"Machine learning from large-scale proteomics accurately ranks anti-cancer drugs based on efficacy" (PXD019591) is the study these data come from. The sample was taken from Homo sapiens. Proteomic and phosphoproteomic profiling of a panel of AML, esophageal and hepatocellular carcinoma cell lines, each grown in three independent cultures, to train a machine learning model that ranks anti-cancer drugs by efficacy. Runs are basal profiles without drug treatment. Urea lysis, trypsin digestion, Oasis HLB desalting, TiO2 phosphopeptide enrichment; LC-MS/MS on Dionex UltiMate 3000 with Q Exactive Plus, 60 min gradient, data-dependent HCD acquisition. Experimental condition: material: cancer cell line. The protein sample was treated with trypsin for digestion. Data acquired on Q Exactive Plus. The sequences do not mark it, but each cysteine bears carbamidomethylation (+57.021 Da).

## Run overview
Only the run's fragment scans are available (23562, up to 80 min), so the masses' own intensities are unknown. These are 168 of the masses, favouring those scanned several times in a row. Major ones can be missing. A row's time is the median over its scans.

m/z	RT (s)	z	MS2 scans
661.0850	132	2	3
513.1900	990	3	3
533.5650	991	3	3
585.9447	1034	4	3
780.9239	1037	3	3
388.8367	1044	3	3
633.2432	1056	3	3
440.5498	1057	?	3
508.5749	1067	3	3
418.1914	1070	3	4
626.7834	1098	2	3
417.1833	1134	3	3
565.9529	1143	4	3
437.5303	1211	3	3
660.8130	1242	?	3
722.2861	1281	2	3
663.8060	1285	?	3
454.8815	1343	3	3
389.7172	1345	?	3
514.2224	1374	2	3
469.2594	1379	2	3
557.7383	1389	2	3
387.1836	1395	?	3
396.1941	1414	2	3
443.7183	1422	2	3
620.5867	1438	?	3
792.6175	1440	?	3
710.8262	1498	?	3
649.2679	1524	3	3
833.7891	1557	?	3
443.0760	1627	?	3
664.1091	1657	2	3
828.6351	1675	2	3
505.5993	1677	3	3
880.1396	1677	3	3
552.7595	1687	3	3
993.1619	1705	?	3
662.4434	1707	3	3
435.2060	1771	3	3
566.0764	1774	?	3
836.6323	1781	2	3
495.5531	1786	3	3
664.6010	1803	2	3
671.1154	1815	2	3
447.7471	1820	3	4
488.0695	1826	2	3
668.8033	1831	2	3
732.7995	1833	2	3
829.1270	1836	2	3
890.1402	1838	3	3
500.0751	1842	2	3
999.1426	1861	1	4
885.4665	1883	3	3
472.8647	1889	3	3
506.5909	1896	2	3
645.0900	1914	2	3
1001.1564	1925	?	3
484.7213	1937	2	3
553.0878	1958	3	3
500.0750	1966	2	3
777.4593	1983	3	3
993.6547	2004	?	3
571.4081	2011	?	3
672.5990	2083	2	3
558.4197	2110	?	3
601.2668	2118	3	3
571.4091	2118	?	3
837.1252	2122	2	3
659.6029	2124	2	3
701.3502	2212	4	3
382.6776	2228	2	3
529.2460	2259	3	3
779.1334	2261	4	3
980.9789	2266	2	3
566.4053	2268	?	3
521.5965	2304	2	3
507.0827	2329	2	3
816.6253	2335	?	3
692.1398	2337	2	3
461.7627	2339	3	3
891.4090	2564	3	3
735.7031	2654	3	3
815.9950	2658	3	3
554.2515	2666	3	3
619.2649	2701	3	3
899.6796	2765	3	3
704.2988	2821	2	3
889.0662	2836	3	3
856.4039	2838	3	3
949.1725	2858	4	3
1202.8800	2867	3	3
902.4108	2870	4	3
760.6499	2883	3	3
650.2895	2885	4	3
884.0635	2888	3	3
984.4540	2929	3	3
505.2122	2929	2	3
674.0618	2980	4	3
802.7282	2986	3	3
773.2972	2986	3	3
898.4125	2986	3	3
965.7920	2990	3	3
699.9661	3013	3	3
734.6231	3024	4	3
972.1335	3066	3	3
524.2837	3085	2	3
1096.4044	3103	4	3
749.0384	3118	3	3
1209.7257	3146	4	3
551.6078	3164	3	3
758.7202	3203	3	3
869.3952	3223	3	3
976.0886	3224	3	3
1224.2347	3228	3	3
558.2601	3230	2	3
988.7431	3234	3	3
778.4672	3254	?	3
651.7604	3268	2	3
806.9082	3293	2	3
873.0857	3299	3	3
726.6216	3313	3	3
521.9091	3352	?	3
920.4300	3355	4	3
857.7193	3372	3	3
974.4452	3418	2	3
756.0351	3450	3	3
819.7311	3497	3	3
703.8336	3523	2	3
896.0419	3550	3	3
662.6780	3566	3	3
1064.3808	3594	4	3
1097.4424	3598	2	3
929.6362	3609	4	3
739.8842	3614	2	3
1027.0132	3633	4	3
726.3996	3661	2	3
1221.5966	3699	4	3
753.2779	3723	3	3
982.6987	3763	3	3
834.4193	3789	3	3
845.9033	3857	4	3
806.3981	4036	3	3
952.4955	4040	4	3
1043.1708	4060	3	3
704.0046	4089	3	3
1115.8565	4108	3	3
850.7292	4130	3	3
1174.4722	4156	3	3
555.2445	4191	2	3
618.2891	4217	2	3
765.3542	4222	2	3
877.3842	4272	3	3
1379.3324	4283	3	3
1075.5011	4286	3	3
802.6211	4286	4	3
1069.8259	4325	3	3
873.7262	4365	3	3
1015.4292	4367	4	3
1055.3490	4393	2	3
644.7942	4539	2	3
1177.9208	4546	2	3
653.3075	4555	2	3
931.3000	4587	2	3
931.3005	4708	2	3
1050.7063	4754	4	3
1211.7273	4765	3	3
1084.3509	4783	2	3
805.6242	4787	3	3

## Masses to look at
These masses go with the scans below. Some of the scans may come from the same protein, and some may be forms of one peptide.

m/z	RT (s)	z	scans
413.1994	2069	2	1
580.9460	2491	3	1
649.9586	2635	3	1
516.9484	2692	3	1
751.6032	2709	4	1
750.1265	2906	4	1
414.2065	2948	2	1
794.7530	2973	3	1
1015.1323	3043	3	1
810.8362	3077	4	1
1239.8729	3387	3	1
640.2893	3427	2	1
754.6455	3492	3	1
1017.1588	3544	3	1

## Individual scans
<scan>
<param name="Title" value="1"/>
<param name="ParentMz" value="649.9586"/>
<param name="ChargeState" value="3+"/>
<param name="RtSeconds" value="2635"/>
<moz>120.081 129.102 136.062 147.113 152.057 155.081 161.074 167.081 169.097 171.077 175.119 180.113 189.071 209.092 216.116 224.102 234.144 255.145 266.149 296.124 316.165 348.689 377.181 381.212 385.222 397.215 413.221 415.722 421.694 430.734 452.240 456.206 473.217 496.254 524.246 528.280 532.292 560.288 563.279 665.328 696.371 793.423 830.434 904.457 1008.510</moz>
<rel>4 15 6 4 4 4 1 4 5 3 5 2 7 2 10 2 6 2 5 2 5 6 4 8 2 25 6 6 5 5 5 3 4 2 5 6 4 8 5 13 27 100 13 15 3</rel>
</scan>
Likeliest peptide: MGSKS[+79.9663]PGNTSQPPAFFSK (fairly high, 85%); alternatively MGS[+79.9663]KSPGNTSQPPAFFSK (very low, 10%)
Same sequence; the site is what is uncertain.
Source protein: Nuclear receptor corepressor 2 (NCOR2, Q9Y618)
Matched peaks for the leading candidate: y1 (147.11), y2 (234.14), y3 (381.21), y4 (528.28), y6 (696.37), y6²⁺ (348.69), y7 (793.42), y7²⁺ (397.22), y9 (1008.51), b2 (189.07), y1-H2O (129.10), y8-NH3 (904.46), y8-H2O²⁺ (452.24), b5-H3PO4 (473.22), b9-H3PO4²⁺ (421.69), a2 (161.07), PG internal (155.08), PA internal (169.10), PPA internal (266.15), PAF internal (316.17), PPAF internal (413.22), PPAFF internal (560.29), immonium F (120.08)

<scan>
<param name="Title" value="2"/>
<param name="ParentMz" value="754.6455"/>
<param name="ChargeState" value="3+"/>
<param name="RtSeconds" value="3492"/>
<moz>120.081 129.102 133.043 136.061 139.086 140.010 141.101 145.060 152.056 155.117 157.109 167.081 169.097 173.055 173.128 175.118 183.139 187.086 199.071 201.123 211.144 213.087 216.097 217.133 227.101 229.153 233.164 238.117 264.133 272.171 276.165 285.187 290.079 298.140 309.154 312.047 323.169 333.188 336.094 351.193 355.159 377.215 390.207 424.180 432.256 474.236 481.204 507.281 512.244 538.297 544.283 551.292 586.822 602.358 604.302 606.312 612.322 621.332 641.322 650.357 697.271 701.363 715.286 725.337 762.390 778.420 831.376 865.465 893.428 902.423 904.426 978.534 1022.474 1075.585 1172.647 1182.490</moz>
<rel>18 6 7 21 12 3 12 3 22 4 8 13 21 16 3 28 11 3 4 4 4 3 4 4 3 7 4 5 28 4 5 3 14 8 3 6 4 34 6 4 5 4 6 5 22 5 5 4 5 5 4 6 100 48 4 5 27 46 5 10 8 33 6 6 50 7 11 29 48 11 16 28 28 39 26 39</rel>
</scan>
Likeliest peptide: SLDGSGS[+79.9663]EPAVCEMCGIVGTR (low, 45%); alternatively S[+79.9663]LDGSGSEPAVCEMCGIVGTR (very low, 30%); alternatively SLDGS[+79.9663]GSEPAVCEMCGIVGTR (very low, 25%)
Same sequence; the site is what is uncertain.
Source protein: Lethal(3)malignant brain tumor-like protein 2 (L3MBTL2, Q969R5)
Matched peaks for the leading candidate: y1 (175.12), y2 (276.17), y3 (333.19), y4 (432.26), y6 (602.36), y7 (762.39), y8 (893.43), y9 (1022.47), y10 (1182.49), y13²⁺ (725.34), b2 (201.12), y1-H2O (157.11), b3-H2O (298.14), b4-H2O (355.16), b8-H3PO4 (715.29), a2 (173.13), immonium C(cam) (133.04)

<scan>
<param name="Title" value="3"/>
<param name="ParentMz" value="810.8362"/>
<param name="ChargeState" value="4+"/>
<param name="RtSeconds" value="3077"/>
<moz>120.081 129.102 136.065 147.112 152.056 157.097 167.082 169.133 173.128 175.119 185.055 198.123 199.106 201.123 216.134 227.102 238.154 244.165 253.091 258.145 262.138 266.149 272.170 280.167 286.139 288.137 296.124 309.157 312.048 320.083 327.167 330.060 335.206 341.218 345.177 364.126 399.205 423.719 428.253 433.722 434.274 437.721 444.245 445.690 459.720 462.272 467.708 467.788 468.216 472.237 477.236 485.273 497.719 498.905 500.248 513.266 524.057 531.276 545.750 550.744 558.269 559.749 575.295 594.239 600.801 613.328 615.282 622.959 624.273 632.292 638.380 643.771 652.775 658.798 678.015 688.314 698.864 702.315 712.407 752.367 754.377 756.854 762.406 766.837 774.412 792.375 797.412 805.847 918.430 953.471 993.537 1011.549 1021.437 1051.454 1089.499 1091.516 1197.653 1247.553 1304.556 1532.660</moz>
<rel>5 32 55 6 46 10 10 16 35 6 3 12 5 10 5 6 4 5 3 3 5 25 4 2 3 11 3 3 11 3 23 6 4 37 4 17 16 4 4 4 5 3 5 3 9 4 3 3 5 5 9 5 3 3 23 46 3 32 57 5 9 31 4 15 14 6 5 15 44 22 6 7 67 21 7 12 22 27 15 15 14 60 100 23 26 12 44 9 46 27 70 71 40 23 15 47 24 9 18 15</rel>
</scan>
Likeliest peptide: SLGYHGSS[+79.9663]YSPEGVEPVS[+79.9663]PVSS[+79.9663]PSLTHDK (medium, 80%); alternatively SLGYHGSSYS[+79.9663]PEGVEPVS[+79.9663]PVS[+79.9663]SPSLTHDK (very low, 5%); alternatively SLGYHGSS[+79.9663]YSPEGVEPVS[+79.9663]PVS[+79.9663]SPSLTHDK (very low, 5%)
Same sequence; the site is what is uncertain.
Source protein: Nuclear receptor corepressor 2 (NCOR2, Q9Y618)
Matched peaks for the leading candidate: y1 (147.11), y2 (262.14), y3 (399.21), y4 (500.25), y5 (613.33), y7 (797.41), y9 (1051.45), y11 (1247.55), y14²⁺ (805.85), b2 (201.12), b3 (258.15), b5 (558.27), b6 (615.28), b7 (702.32), y1-H2O (129.10), y8-H3PO4²⁺ (433.72), y9-H3PO4 (953.47), y9-H3PO4²⁺ (477.24), y11-H3PO4²⁺ (575.30), y12-H3PO4²⁺ (658.80), y14-H3PO4²⁺ (756.85), b9-H3PO4²⁺ (467.71), b10-H3PO4 (1021.44), b11-H3PO4²⁺ (559.75), b12-H3PO4²⁺ (624.27), b13-H3PO4 (1304.56), b13-H3PO4²⁺ (652.78), b15-H3PO4 (1532.66), b15-H3PO4²⁺ (766.84), a2 (173.13), EGV internal (286.14), PVS[+79.9663] internal (364.13)

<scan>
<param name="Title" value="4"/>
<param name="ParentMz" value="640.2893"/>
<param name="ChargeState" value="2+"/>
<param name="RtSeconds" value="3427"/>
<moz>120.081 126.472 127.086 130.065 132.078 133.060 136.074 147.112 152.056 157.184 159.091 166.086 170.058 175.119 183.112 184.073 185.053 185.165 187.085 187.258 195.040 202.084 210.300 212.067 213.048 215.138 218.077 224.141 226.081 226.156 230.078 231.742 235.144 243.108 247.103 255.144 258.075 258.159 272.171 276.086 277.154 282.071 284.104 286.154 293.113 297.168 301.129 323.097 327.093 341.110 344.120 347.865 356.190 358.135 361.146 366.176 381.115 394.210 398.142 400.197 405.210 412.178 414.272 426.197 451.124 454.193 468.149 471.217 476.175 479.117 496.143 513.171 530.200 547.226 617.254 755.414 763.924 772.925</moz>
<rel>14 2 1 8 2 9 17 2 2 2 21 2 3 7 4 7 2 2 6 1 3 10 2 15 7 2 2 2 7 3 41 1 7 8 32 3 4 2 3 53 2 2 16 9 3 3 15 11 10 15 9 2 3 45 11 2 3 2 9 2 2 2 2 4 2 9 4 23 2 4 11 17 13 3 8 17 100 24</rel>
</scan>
Likeliest peptide: DNQLYVWNNN (high, 99%)
Source protein: Adhesion G protein-coupled receptor L2 (ADGRL2, O95490)
Matched peaks: y1 (133.06), y2 (247.10), y3 (361.15), y4 (547.23), b2 (230.08), b3 (358.14), b4 (471.22), y3-NH3 (344.12), y4-NH3 (530.20), b2-H2O (212.07), b2-NH3 (213.05), b3-NH3 (341.11), b4-NH3 (454.19), b5-NH3 (617.25), a2 (202.08), NQL internal (356.19), VWN internal (400.20), QLY internal (405.21), immonium Y (136.07), immonium W (159.09)

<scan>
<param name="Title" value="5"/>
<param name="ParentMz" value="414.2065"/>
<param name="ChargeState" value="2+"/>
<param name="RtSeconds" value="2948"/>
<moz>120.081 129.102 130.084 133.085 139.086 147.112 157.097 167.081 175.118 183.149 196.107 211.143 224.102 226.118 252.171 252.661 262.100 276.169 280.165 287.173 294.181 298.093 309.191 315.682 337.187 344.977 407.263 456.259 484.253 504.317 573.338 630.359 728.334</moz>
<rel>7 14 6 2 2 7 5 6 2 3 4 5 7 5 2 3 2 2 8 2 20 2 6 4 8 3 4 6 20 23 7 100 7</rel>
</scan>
Likeliest peptide: VGS[+79.9663]PLFK (high, 99%)
Source protein: PHD finger protein 3 (PHF3, Q92576)
Matched peaks: y1 (147.11), y2 (294.18), y3 (407.26), y4 (504.32), y4²⁺ (252.66), y6 (728.33), b2 (157.10), y1-NH3 (130.08), y2-H2O (276.17), y5-H3PO4 (573.34), y5-H3PO4²⁺ (287.17), y6-H3PO4 (630.36), y6-H3PO4²⁺ (315.68), b2-H2O (139.09), b3-H3PO4 (226.12), a2 (129.10), PL-CO internal (183.15), PL internal (211.14), immonium F (120.08)

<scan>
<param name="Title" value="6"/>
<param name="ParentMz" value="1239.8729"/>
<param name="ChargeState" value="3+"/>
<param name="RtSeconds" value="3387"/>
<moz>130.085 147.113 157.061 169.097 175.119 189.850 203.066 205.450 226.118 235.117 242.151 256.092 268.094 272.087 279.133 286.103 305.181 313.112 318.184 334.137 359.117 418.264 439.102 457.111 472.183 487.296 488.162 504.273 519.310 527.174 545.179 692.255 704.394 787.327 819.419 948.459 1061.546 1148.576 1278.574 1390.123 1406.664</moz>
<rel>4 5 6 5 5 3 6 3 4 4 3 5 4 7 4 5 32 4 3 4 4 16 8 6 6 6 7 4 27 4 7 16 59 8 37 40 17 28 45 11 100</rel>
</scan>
Likeliest peptide: SDSSEGFLQLPHQDS[+79.9663]QDSSSVGSNSLEDGQTLGTK (very low, 25%); alternatively SDSSEGFLQLPHQDSQDS[+79.9663]SSVGSNSLEDGQTLGTK (very low, 20%); alternatively SDSSEGFLQLPHQDSQDSS[+79.9663]SVGSNSLEDGQTLGTK (very low, 20%); alternatively SDSSEGFLQLPHQDSQDSSS[+79.9663]VGSNSLEDGQTLGTK (very low, 10%); alternatively another sequence or form (very low, 25%)
Same sequence; the site is what is uncertain.
Source protein: Girdin (CCDC88A, Q3V6T2), if the peptide is right
Matched peaks for the leading candidate: y1 (147.11), y3 (305.18), y4 (418.26), y5 (519.31), y7 (704.39), y8 (819.42), y9 (948.46), y10 (1061.55), y11 (1148.58), y14 (1406.66), b2 (203.07), y1-NH3 (130.09), y25-H3PO4²⁺ (1278.57), b3-H2O (272.09), b4-H2O (359.12), b5-H2O (488.16), b6-H2O (545.18), b7-H2O (692.26), PH internal (235.12), LQ internal (242.15), EGF internal (334.14)

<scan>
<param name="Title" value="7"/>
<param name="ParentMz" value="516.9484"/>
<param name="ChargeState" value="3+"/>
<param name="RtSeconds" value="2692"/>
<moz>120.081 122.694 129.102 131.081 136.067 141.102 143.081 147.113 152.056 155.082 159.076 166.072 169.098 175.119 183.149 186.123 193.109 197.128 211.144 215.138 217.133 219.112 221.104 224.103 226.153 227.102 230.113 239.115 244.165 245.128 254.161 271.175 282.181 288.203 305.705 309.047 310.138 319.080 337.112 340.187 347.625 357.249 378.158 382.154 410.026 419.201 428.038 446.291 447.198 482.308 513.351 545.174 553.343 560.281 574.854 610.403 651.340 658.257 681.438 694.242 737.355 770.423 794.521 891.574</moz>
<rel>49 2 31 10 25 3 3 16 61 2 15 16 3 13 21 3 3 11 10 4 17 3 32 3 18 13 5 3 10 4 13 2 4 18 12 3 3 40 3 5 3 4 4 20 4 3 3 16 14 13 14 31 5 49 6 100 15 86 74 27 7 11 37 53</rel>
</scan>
Likeliest peptide: HT[+79.9663]PELPLAPRPLK (high, 98%)
Source protein: Nuclear receptor corepressor 2 (NCOR2, Q9Y618)
Matched peaks: y1 (147.11), y3 (357.25), y4 (513.35), y5 (610.40), y5²⁺ (305.71), y6 (681.44), y7 (794.52), y8 (891.57), y8²⁺ (446.29), b2 (319.08), b4 (545.17), b5 (658.26), b6²⁺ (378.16), y1-H2O (129.10), b2-H3PO4 (221.10), b4-H3PO4 (447.20), b4-H3PO4²⁺ (224.10), b5-H3PO4 (560.28), b7-H3PO4 (770.42), AP-CO internal (141.10), AP internal (169.10), LP-CO internal (183.15), LP internal (211.14), PE internal (227.10), PR internal (254.16), PLA internal (282.18), PEL internal (340.19)

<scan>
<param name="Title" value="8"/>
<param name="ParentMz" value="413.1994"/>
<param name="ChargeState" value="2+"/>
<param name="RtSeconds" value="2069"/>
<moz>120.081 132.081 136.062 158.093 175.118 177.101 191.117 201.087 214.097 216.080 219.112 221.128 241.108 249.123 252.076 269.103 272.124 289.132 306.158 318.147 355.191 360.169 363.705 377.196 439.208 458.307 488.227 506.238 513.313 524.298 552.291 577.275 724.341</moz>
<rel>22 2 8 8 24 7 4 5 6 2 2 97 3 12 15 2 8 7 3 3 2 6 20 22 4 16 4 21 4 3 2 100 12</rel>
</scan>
Likeliest peptide: TFDRGMV (medium, 75%); alternatively another sequence or form (very low, 25%)
Source protein: Succinate dehydrogenase [ubiquinone] flavoprotein subunit, mitochondrial (SDHA, P31040), if the peptide is right
Matched peaks: y6 (724.34), b2 (249.12), b5 (577.28), a2 (221.13), immonium F (120.08)

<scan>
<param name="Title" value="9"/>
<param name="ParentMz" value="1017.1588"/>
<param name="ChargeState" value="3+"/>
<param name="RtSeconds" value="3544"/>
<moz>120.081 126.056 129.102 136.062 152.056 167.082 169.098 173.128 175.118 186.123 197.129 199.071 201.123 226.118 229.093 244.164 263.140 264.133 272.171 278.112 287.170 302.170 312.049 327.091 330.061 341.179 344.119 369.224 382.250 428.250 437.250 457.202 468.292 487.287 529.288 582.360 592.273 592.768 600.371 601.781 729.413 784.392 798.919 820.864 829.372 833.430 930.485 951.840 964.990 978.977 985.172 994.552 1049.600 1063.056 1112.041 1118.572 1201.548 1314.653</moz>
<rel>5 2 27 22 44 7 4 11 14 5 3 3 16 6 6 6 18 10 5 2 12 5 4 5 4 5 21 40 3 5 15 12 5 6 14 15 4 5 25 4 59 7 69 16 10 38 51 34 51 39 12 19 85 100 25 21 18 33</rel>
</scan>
Likeliest peptide: SLTGKLEPVS[+79.9663]PPS[+79.9663]PPHTDPELELVPPR (fairly high, 95%)
Source protein: Nuclear receptor corepressor 2 (NCOR2, Q9Y618)
Matched peaks: y1 (175.12), y2 (272.17), y3 (369.22), y4 (468.29), y9 (1049.60), y14²⁺ (798.92), b2 (201.12), b3 (302.17), b5 (487.29), b6 (600.37), b7 (729.41), y15-H3PO4²⁺ (833.43), y17-H3PO4²⁺ (930.49), y20-H3PO4²⁺ (1112.04), b4-H2O (341.18), b6-H2O (582.36), b10-H3PO4 (994.55), a2 (173.13), GK internal (186.12), PV internal (197.13), TGK internal (287.17), GKLE internal (428.25)

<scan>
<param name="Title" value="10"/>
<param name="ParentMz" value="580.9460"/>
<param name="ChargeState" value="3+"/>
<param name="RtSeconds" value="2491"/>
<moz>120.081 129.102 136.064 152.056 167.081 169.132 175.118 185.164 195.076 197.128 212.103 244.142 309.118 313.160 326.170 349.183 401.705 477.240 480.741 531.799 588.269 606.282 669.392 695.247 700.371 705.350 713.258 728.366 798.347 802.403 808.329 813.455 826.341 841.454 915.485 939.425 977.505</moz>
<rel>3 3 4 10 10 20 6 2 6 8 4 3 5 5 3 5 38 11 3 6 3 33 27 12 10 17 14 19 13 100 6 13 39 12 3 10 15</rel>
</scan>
Likeliest peptide: RSS[+79.9663]GTSGLLPVEQSSR (low, 55%); alternatively RSSGT[+79.9663]SGLLPVEQSSR (very low, 15%); alternatively RS[+79.9663]SGTSGLLPVEQSSR (very low, 15%); alternatively RSSGTS[+79.9663]GLLPVEQSSR (very low, 5%)
Same sequence; the site is what is uncertain.
Source protein: cGMP-inhibited 3',5'-cyclic phosphodiesterase 3B (PDE3B, Q13370)
Matched peaks for the leading candidate: y1 (175.12), y3 (349.18), y4 (477.24), y5 (606.28), y6 (705.35), y7 (802.40), y7²⁺ (401.71), y8 (915.49), b2 (244.14), b7 (713.26), b8 (826.34), b9 (939.43), y5-H2O (588.27), b3-H3PO4 (313.16), b7-H2O (695.25), b8-H3PO4 (728.37), b8-H2O (808.33), b9-H3PO4 (841.45), a8 (798.35), PV-CO internal (169.13), PV internal (197.13), PVE internal (326.17)

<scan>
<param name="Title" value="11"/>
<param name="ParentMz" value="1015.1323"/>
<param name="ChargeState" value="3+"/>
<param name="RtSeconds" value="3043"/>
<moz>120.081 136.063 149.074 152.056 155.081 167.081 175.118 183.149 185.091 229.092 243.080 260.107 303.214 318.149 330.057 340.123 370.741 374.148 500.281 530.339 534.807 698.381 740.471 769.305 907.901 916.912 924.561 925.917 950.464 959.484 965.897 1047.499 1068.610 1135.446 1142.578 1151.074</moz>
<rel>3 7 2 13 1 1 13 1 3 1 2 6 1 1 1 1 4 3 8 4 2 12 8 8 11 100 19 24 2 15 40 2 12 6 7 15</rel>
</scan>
Likeliest peptide: MQNNSSPSIS[+79.9663]PNTSFTSDGSPSPLGGIKR (low, 55%); alternatively MQNNSSPS[+79.9663]ISPNTSFTSDGSPSPLGGIKR (very low, 20%); alternatively MQNNSS[+79.9663]PSISPNTSFTSDGSPSPLGGIKR (very low, 10%); alternatively another sequence or form (very low, 15%)
Same sequence; the site is what is uncertain.
Source protein: 5'-3' exoribonuclease 2 (XRN2, Q9H0D6)
Matched peaks for the leading candidate: y1 (175.12), y2 (303.21), y5 (530.34), y7 (740.47), y7²⁺ (370.74), y9 (924.56), y11 (1068.61), y11²⁺ (534.81), y19²⁺ (959.48), b2 (260.11), b3 (374.15), y23-H3PO4²⁺ (1142.58), b2-NH3 (243.08), immonium F (120.08)

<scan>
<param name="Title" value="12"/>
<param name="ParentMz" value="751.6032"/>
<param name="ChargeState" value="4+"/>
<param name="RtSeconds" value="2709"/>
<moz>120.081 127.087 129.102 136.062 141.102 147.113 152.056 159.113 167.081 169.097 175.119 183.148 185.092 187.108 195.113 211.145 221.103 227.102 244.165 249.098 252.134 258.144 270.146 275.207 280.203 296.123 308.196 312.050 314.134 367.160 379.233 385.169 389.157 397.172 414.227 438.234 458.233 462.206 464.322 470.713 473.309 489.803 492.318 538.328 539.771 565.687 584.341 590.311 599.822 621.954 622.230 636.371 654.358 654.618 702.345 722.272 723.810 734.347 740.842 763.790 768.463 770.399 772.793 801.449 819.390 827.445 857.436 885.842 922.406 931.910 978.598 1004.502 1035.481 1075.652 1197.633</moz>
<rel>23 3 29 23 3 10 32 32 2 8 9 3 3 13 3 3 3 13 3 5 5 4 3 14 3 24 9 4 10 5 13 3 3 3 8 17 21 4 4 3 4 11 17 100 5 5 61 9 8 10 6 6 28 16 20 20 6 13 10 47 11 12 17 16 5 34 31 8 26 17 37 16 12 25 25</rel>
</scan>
Likeliest peptide: [-17.0265]-QHS[+79.9663]ACASTSHIAETPESAPPIALPPDKK (very low, 35%); alternatively [-17.0265]-QHSACAS[+79.9663]TSHIAETPESAPPIALPPDKK (very low, 25%); alternatively [-17.0265]-QHSACASTS[+79.9663]HIAETPESAPPIALPPDKK (very low, 20%); alternatively [-17.0265]-QHSACAST[+79.9663]SHIAETPESAPPIALPPDKK (very low, 10%)
Same sequence; the site is what is uncertain.
Source protein: PHD finger protein 3 (PHF3, Q92576)
Matched peaks for the leading candidate: y1 (147.11), y2 (275.21), y5 (584.34), y7 (768.46), y9 (978.60), y9²⁺ (489.80), y10 (1075.65), y10²⁺ (538.33), b2 (249.10), b10²⁺ (565.69), b11²⁺ (622.23), b13²⁺ (722.27), b14²⁺ (772.79), b16²⁺ (885.84), y1-H2O (129.10), y3-NH3²⁺ (187.11), b4-H3PO4 (389.16), b14-H3PO4²⁺ (723.81), b14-H2O²⁺ (763.79), a2 (221.10), PES-H2O internal (296.12), PPI internal (308.20), PES internal (314.13), APPI internal (379.23), PESA internal (385.17), PPDK internal (438.23), PPIAL internal (492.32)

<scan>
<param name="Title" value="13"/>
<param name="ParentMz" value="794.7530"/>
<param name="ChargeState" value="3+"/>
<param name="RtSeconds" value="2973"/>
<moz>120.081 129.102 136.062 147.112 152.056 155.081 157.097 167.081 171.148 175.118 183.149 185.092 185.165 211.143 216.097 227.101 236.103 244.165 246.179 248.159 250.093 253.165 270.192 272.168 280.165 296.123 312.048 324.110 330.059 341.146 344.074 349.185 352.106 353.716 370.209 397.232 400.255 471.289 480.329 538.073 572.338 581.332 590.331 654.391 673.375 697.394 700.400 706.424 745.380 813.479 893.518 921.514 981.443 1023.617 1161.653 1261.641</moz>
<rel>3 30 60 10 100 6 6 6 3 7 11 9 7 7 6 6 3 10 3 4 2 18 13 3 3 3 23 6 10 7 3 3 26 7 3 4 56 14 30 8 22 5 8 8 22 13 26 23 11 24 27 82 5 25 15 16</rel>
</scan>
Likeliest peptide: LRPLPESQPSSS[+79.9663]PLLQTAPGVK (medium, 65%); alternatively LRPLPESQPSS[+79.9663]SPLLQTAPGVK (very low, 20%); alternatively LRPLPESQPS[+79.9663]SSPLLQTAPGVK (very low, 10%)
Same sequence; the site is what is uncertain.
Source protein: Nuclear receptor corepressor 2 (NCOR2, Q9Y618)
Matched peaks for the leading candidate: y1 (147.11), y2 (246.18), y4 (400.26), y5 (471.29), y6 (572.34), y7 (700.40), y8 (813.48), y10 (1023.62), b2 (270.19), b4 (480.33), b6 (706.42), b6²⁺ (353.72), b7²⁺ (397.23), b8 (921.51), y1-H2O (129.10), b2-NH3 (253.17), b3-H2O²⁺ (175.12), b12-H3PO4 (1261.64), a8 (893.52), PG internal (155.08), GV internal (157.10), PS-H2O internal (167.08), PL-CO internal (183.15), PS internal (185.09), PL internal (211.14), SQ internal (216.10), PE internal (227.10)

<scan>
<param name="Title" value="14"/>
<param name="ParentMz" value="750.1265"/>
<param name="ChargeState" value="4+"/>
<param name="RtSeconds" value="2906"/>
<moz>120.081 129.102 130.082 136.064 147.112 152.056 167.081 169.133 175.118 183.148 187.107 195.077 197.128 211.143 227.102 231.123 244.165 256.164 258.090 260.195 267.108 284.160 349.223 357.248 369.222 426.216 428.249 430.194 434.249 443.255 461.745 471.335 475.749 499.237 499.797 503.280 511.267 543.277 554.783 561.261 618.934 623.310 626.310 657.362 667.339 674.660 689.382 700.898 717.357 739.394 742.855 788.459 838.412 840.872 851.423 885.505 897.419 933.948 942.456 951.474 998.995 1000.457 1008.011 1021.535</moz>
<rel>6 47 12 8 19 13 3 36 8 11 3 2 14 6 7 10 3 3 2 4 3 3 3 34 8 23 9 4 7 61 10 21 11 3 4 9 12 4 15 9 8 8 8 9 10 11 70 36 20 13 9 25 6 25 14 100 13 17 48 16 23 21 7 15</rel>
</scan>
Likeliest peptide: VKEEHLDVASPDKASS[+79.9663]PELPVSVENIK (medium, 65%); alternatively VKEEHLDVASPDKAS[+79.9663]SPELPVSVENIK (very low, 25%); alternatively VKEEHLDVAS[+79.9663]PDKASSPELPVSVENIK (very low, 5%)
Same sequence; the site is what is uncertain.
Source protein: Lethal(3)malignant brain tumor-like protein 2 (L3MBTL2, Q969R5)
Matched peaks for the leading candidate: y1 (147.11), y2 (260.20), y4 (503.28), y6 (689.38), y7 (788.46), y8 (885.51), y8²⁺ (443.26), y9²⁺ (499.80), b5 (623.31), b7 (851.42), b7²⁺ (426.22), b8²⁺ (475.75), b9 (1021.54), b9²⁺ (511.27), b10²⁺ (554.78), b18²⁺ (1000.46), y1-H2O (129.10), y8-H2O²⁺ (434.25), b2-NH3 (211.14), b16-H3PO4²⁺ (838.41), b18-H3PO4²⁺ (951.47), b19-H3PO4²⁺ (1008.01), PV-CO internal (169.13), VS internal (187.11), PV internal (197.13), PE internal (227.10), EH internal (267.11), PVS internal (284.16), SVEN internal (430.19), PVSVEN internal (626.31)

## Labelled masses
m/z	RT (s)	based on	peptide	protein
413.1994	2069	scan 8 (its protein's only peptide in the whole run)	TFDRGMV (uncertain)	SDHA, if the peptide is right (rests on one peptide)
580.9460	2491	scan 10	RSS[+79.9663]GTSGLLPVEQSSR (site uncertain)	PDE3B
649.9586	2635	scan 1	MGSKS[+79.9663]PGNTSQPPAFFSK (site uncertain)	NCOR2
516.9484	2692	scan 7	HT[+79.9663]PELPLAPRPLK	NCOR2
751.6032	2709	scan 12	[-17.0265]-QHS[+79.9663]ACASTSHIAETPESAPPIALPPDKK (site uncertain)	PHF3
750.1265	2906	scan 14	VKEEHLDVASPDKASS[+79.9663]PELPVSVENIK (site uncertain)	L3MBTL2
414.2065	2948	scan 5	VGS[+79.9663]PLFK	PHF3
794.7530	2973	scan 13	LRPLPESQPSSS[+79.9663]PLLQTAPGVK (site uncertain)	NCOR2
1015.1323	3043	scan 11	MQNNSSPSIS[+79.9663]PNTSFTSDGSPSPLGGIKR (site uncertain)	XRN2
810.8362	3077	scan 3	SLGYHGSS[+79.9663]YSPEGVEPVS[+79.9663]PVSS[+79.9663]PSLTHDK (site uncertain)	NCOR2
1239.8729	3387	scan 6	SDSSEGFLQLPHQDS[+79.9663]QDSSSVGSNSLEDGQTLGTK (only a guess)	CCDC88A, if the peptide is right
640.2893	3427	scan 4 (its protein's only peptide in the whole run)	DNQLYVWNNN	ADGRL2 (rests on one peptide)
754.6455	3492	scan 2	SLDGSGS[+79.9663]EPAVCEMCGIVGTR (site uncertain)	L3MBTL2
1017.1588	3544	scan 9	SLTGKLEPVS[+79.9663]PPS[+79.9663]PPHTDPELELVPPR	NCOR2

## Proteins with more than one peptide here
- Scans 1, 3, 7, 9 and 13: 5 peptides of Nuclear receptor corepressor 2 (NCOR2, Q9Y618). These scans cover residues 140-166, 1435-1447, 2037-2065, 2103-2124 and 2254-2271 of its 2514 residues.
- Scans 2 and 14: 2 peptides of Lethal(3)malignant brain tumor-like protein 2 (L3MBTL2, Q969R5). These scans cover residues 79-99 and 674-700 of its 705 residues.
- Scans 5 and 12: 2 peptides of PHD finger protein 3 (PHF3, Q92576). These scans cover residues 281-287 and 1354-1381 of its 2039 residues.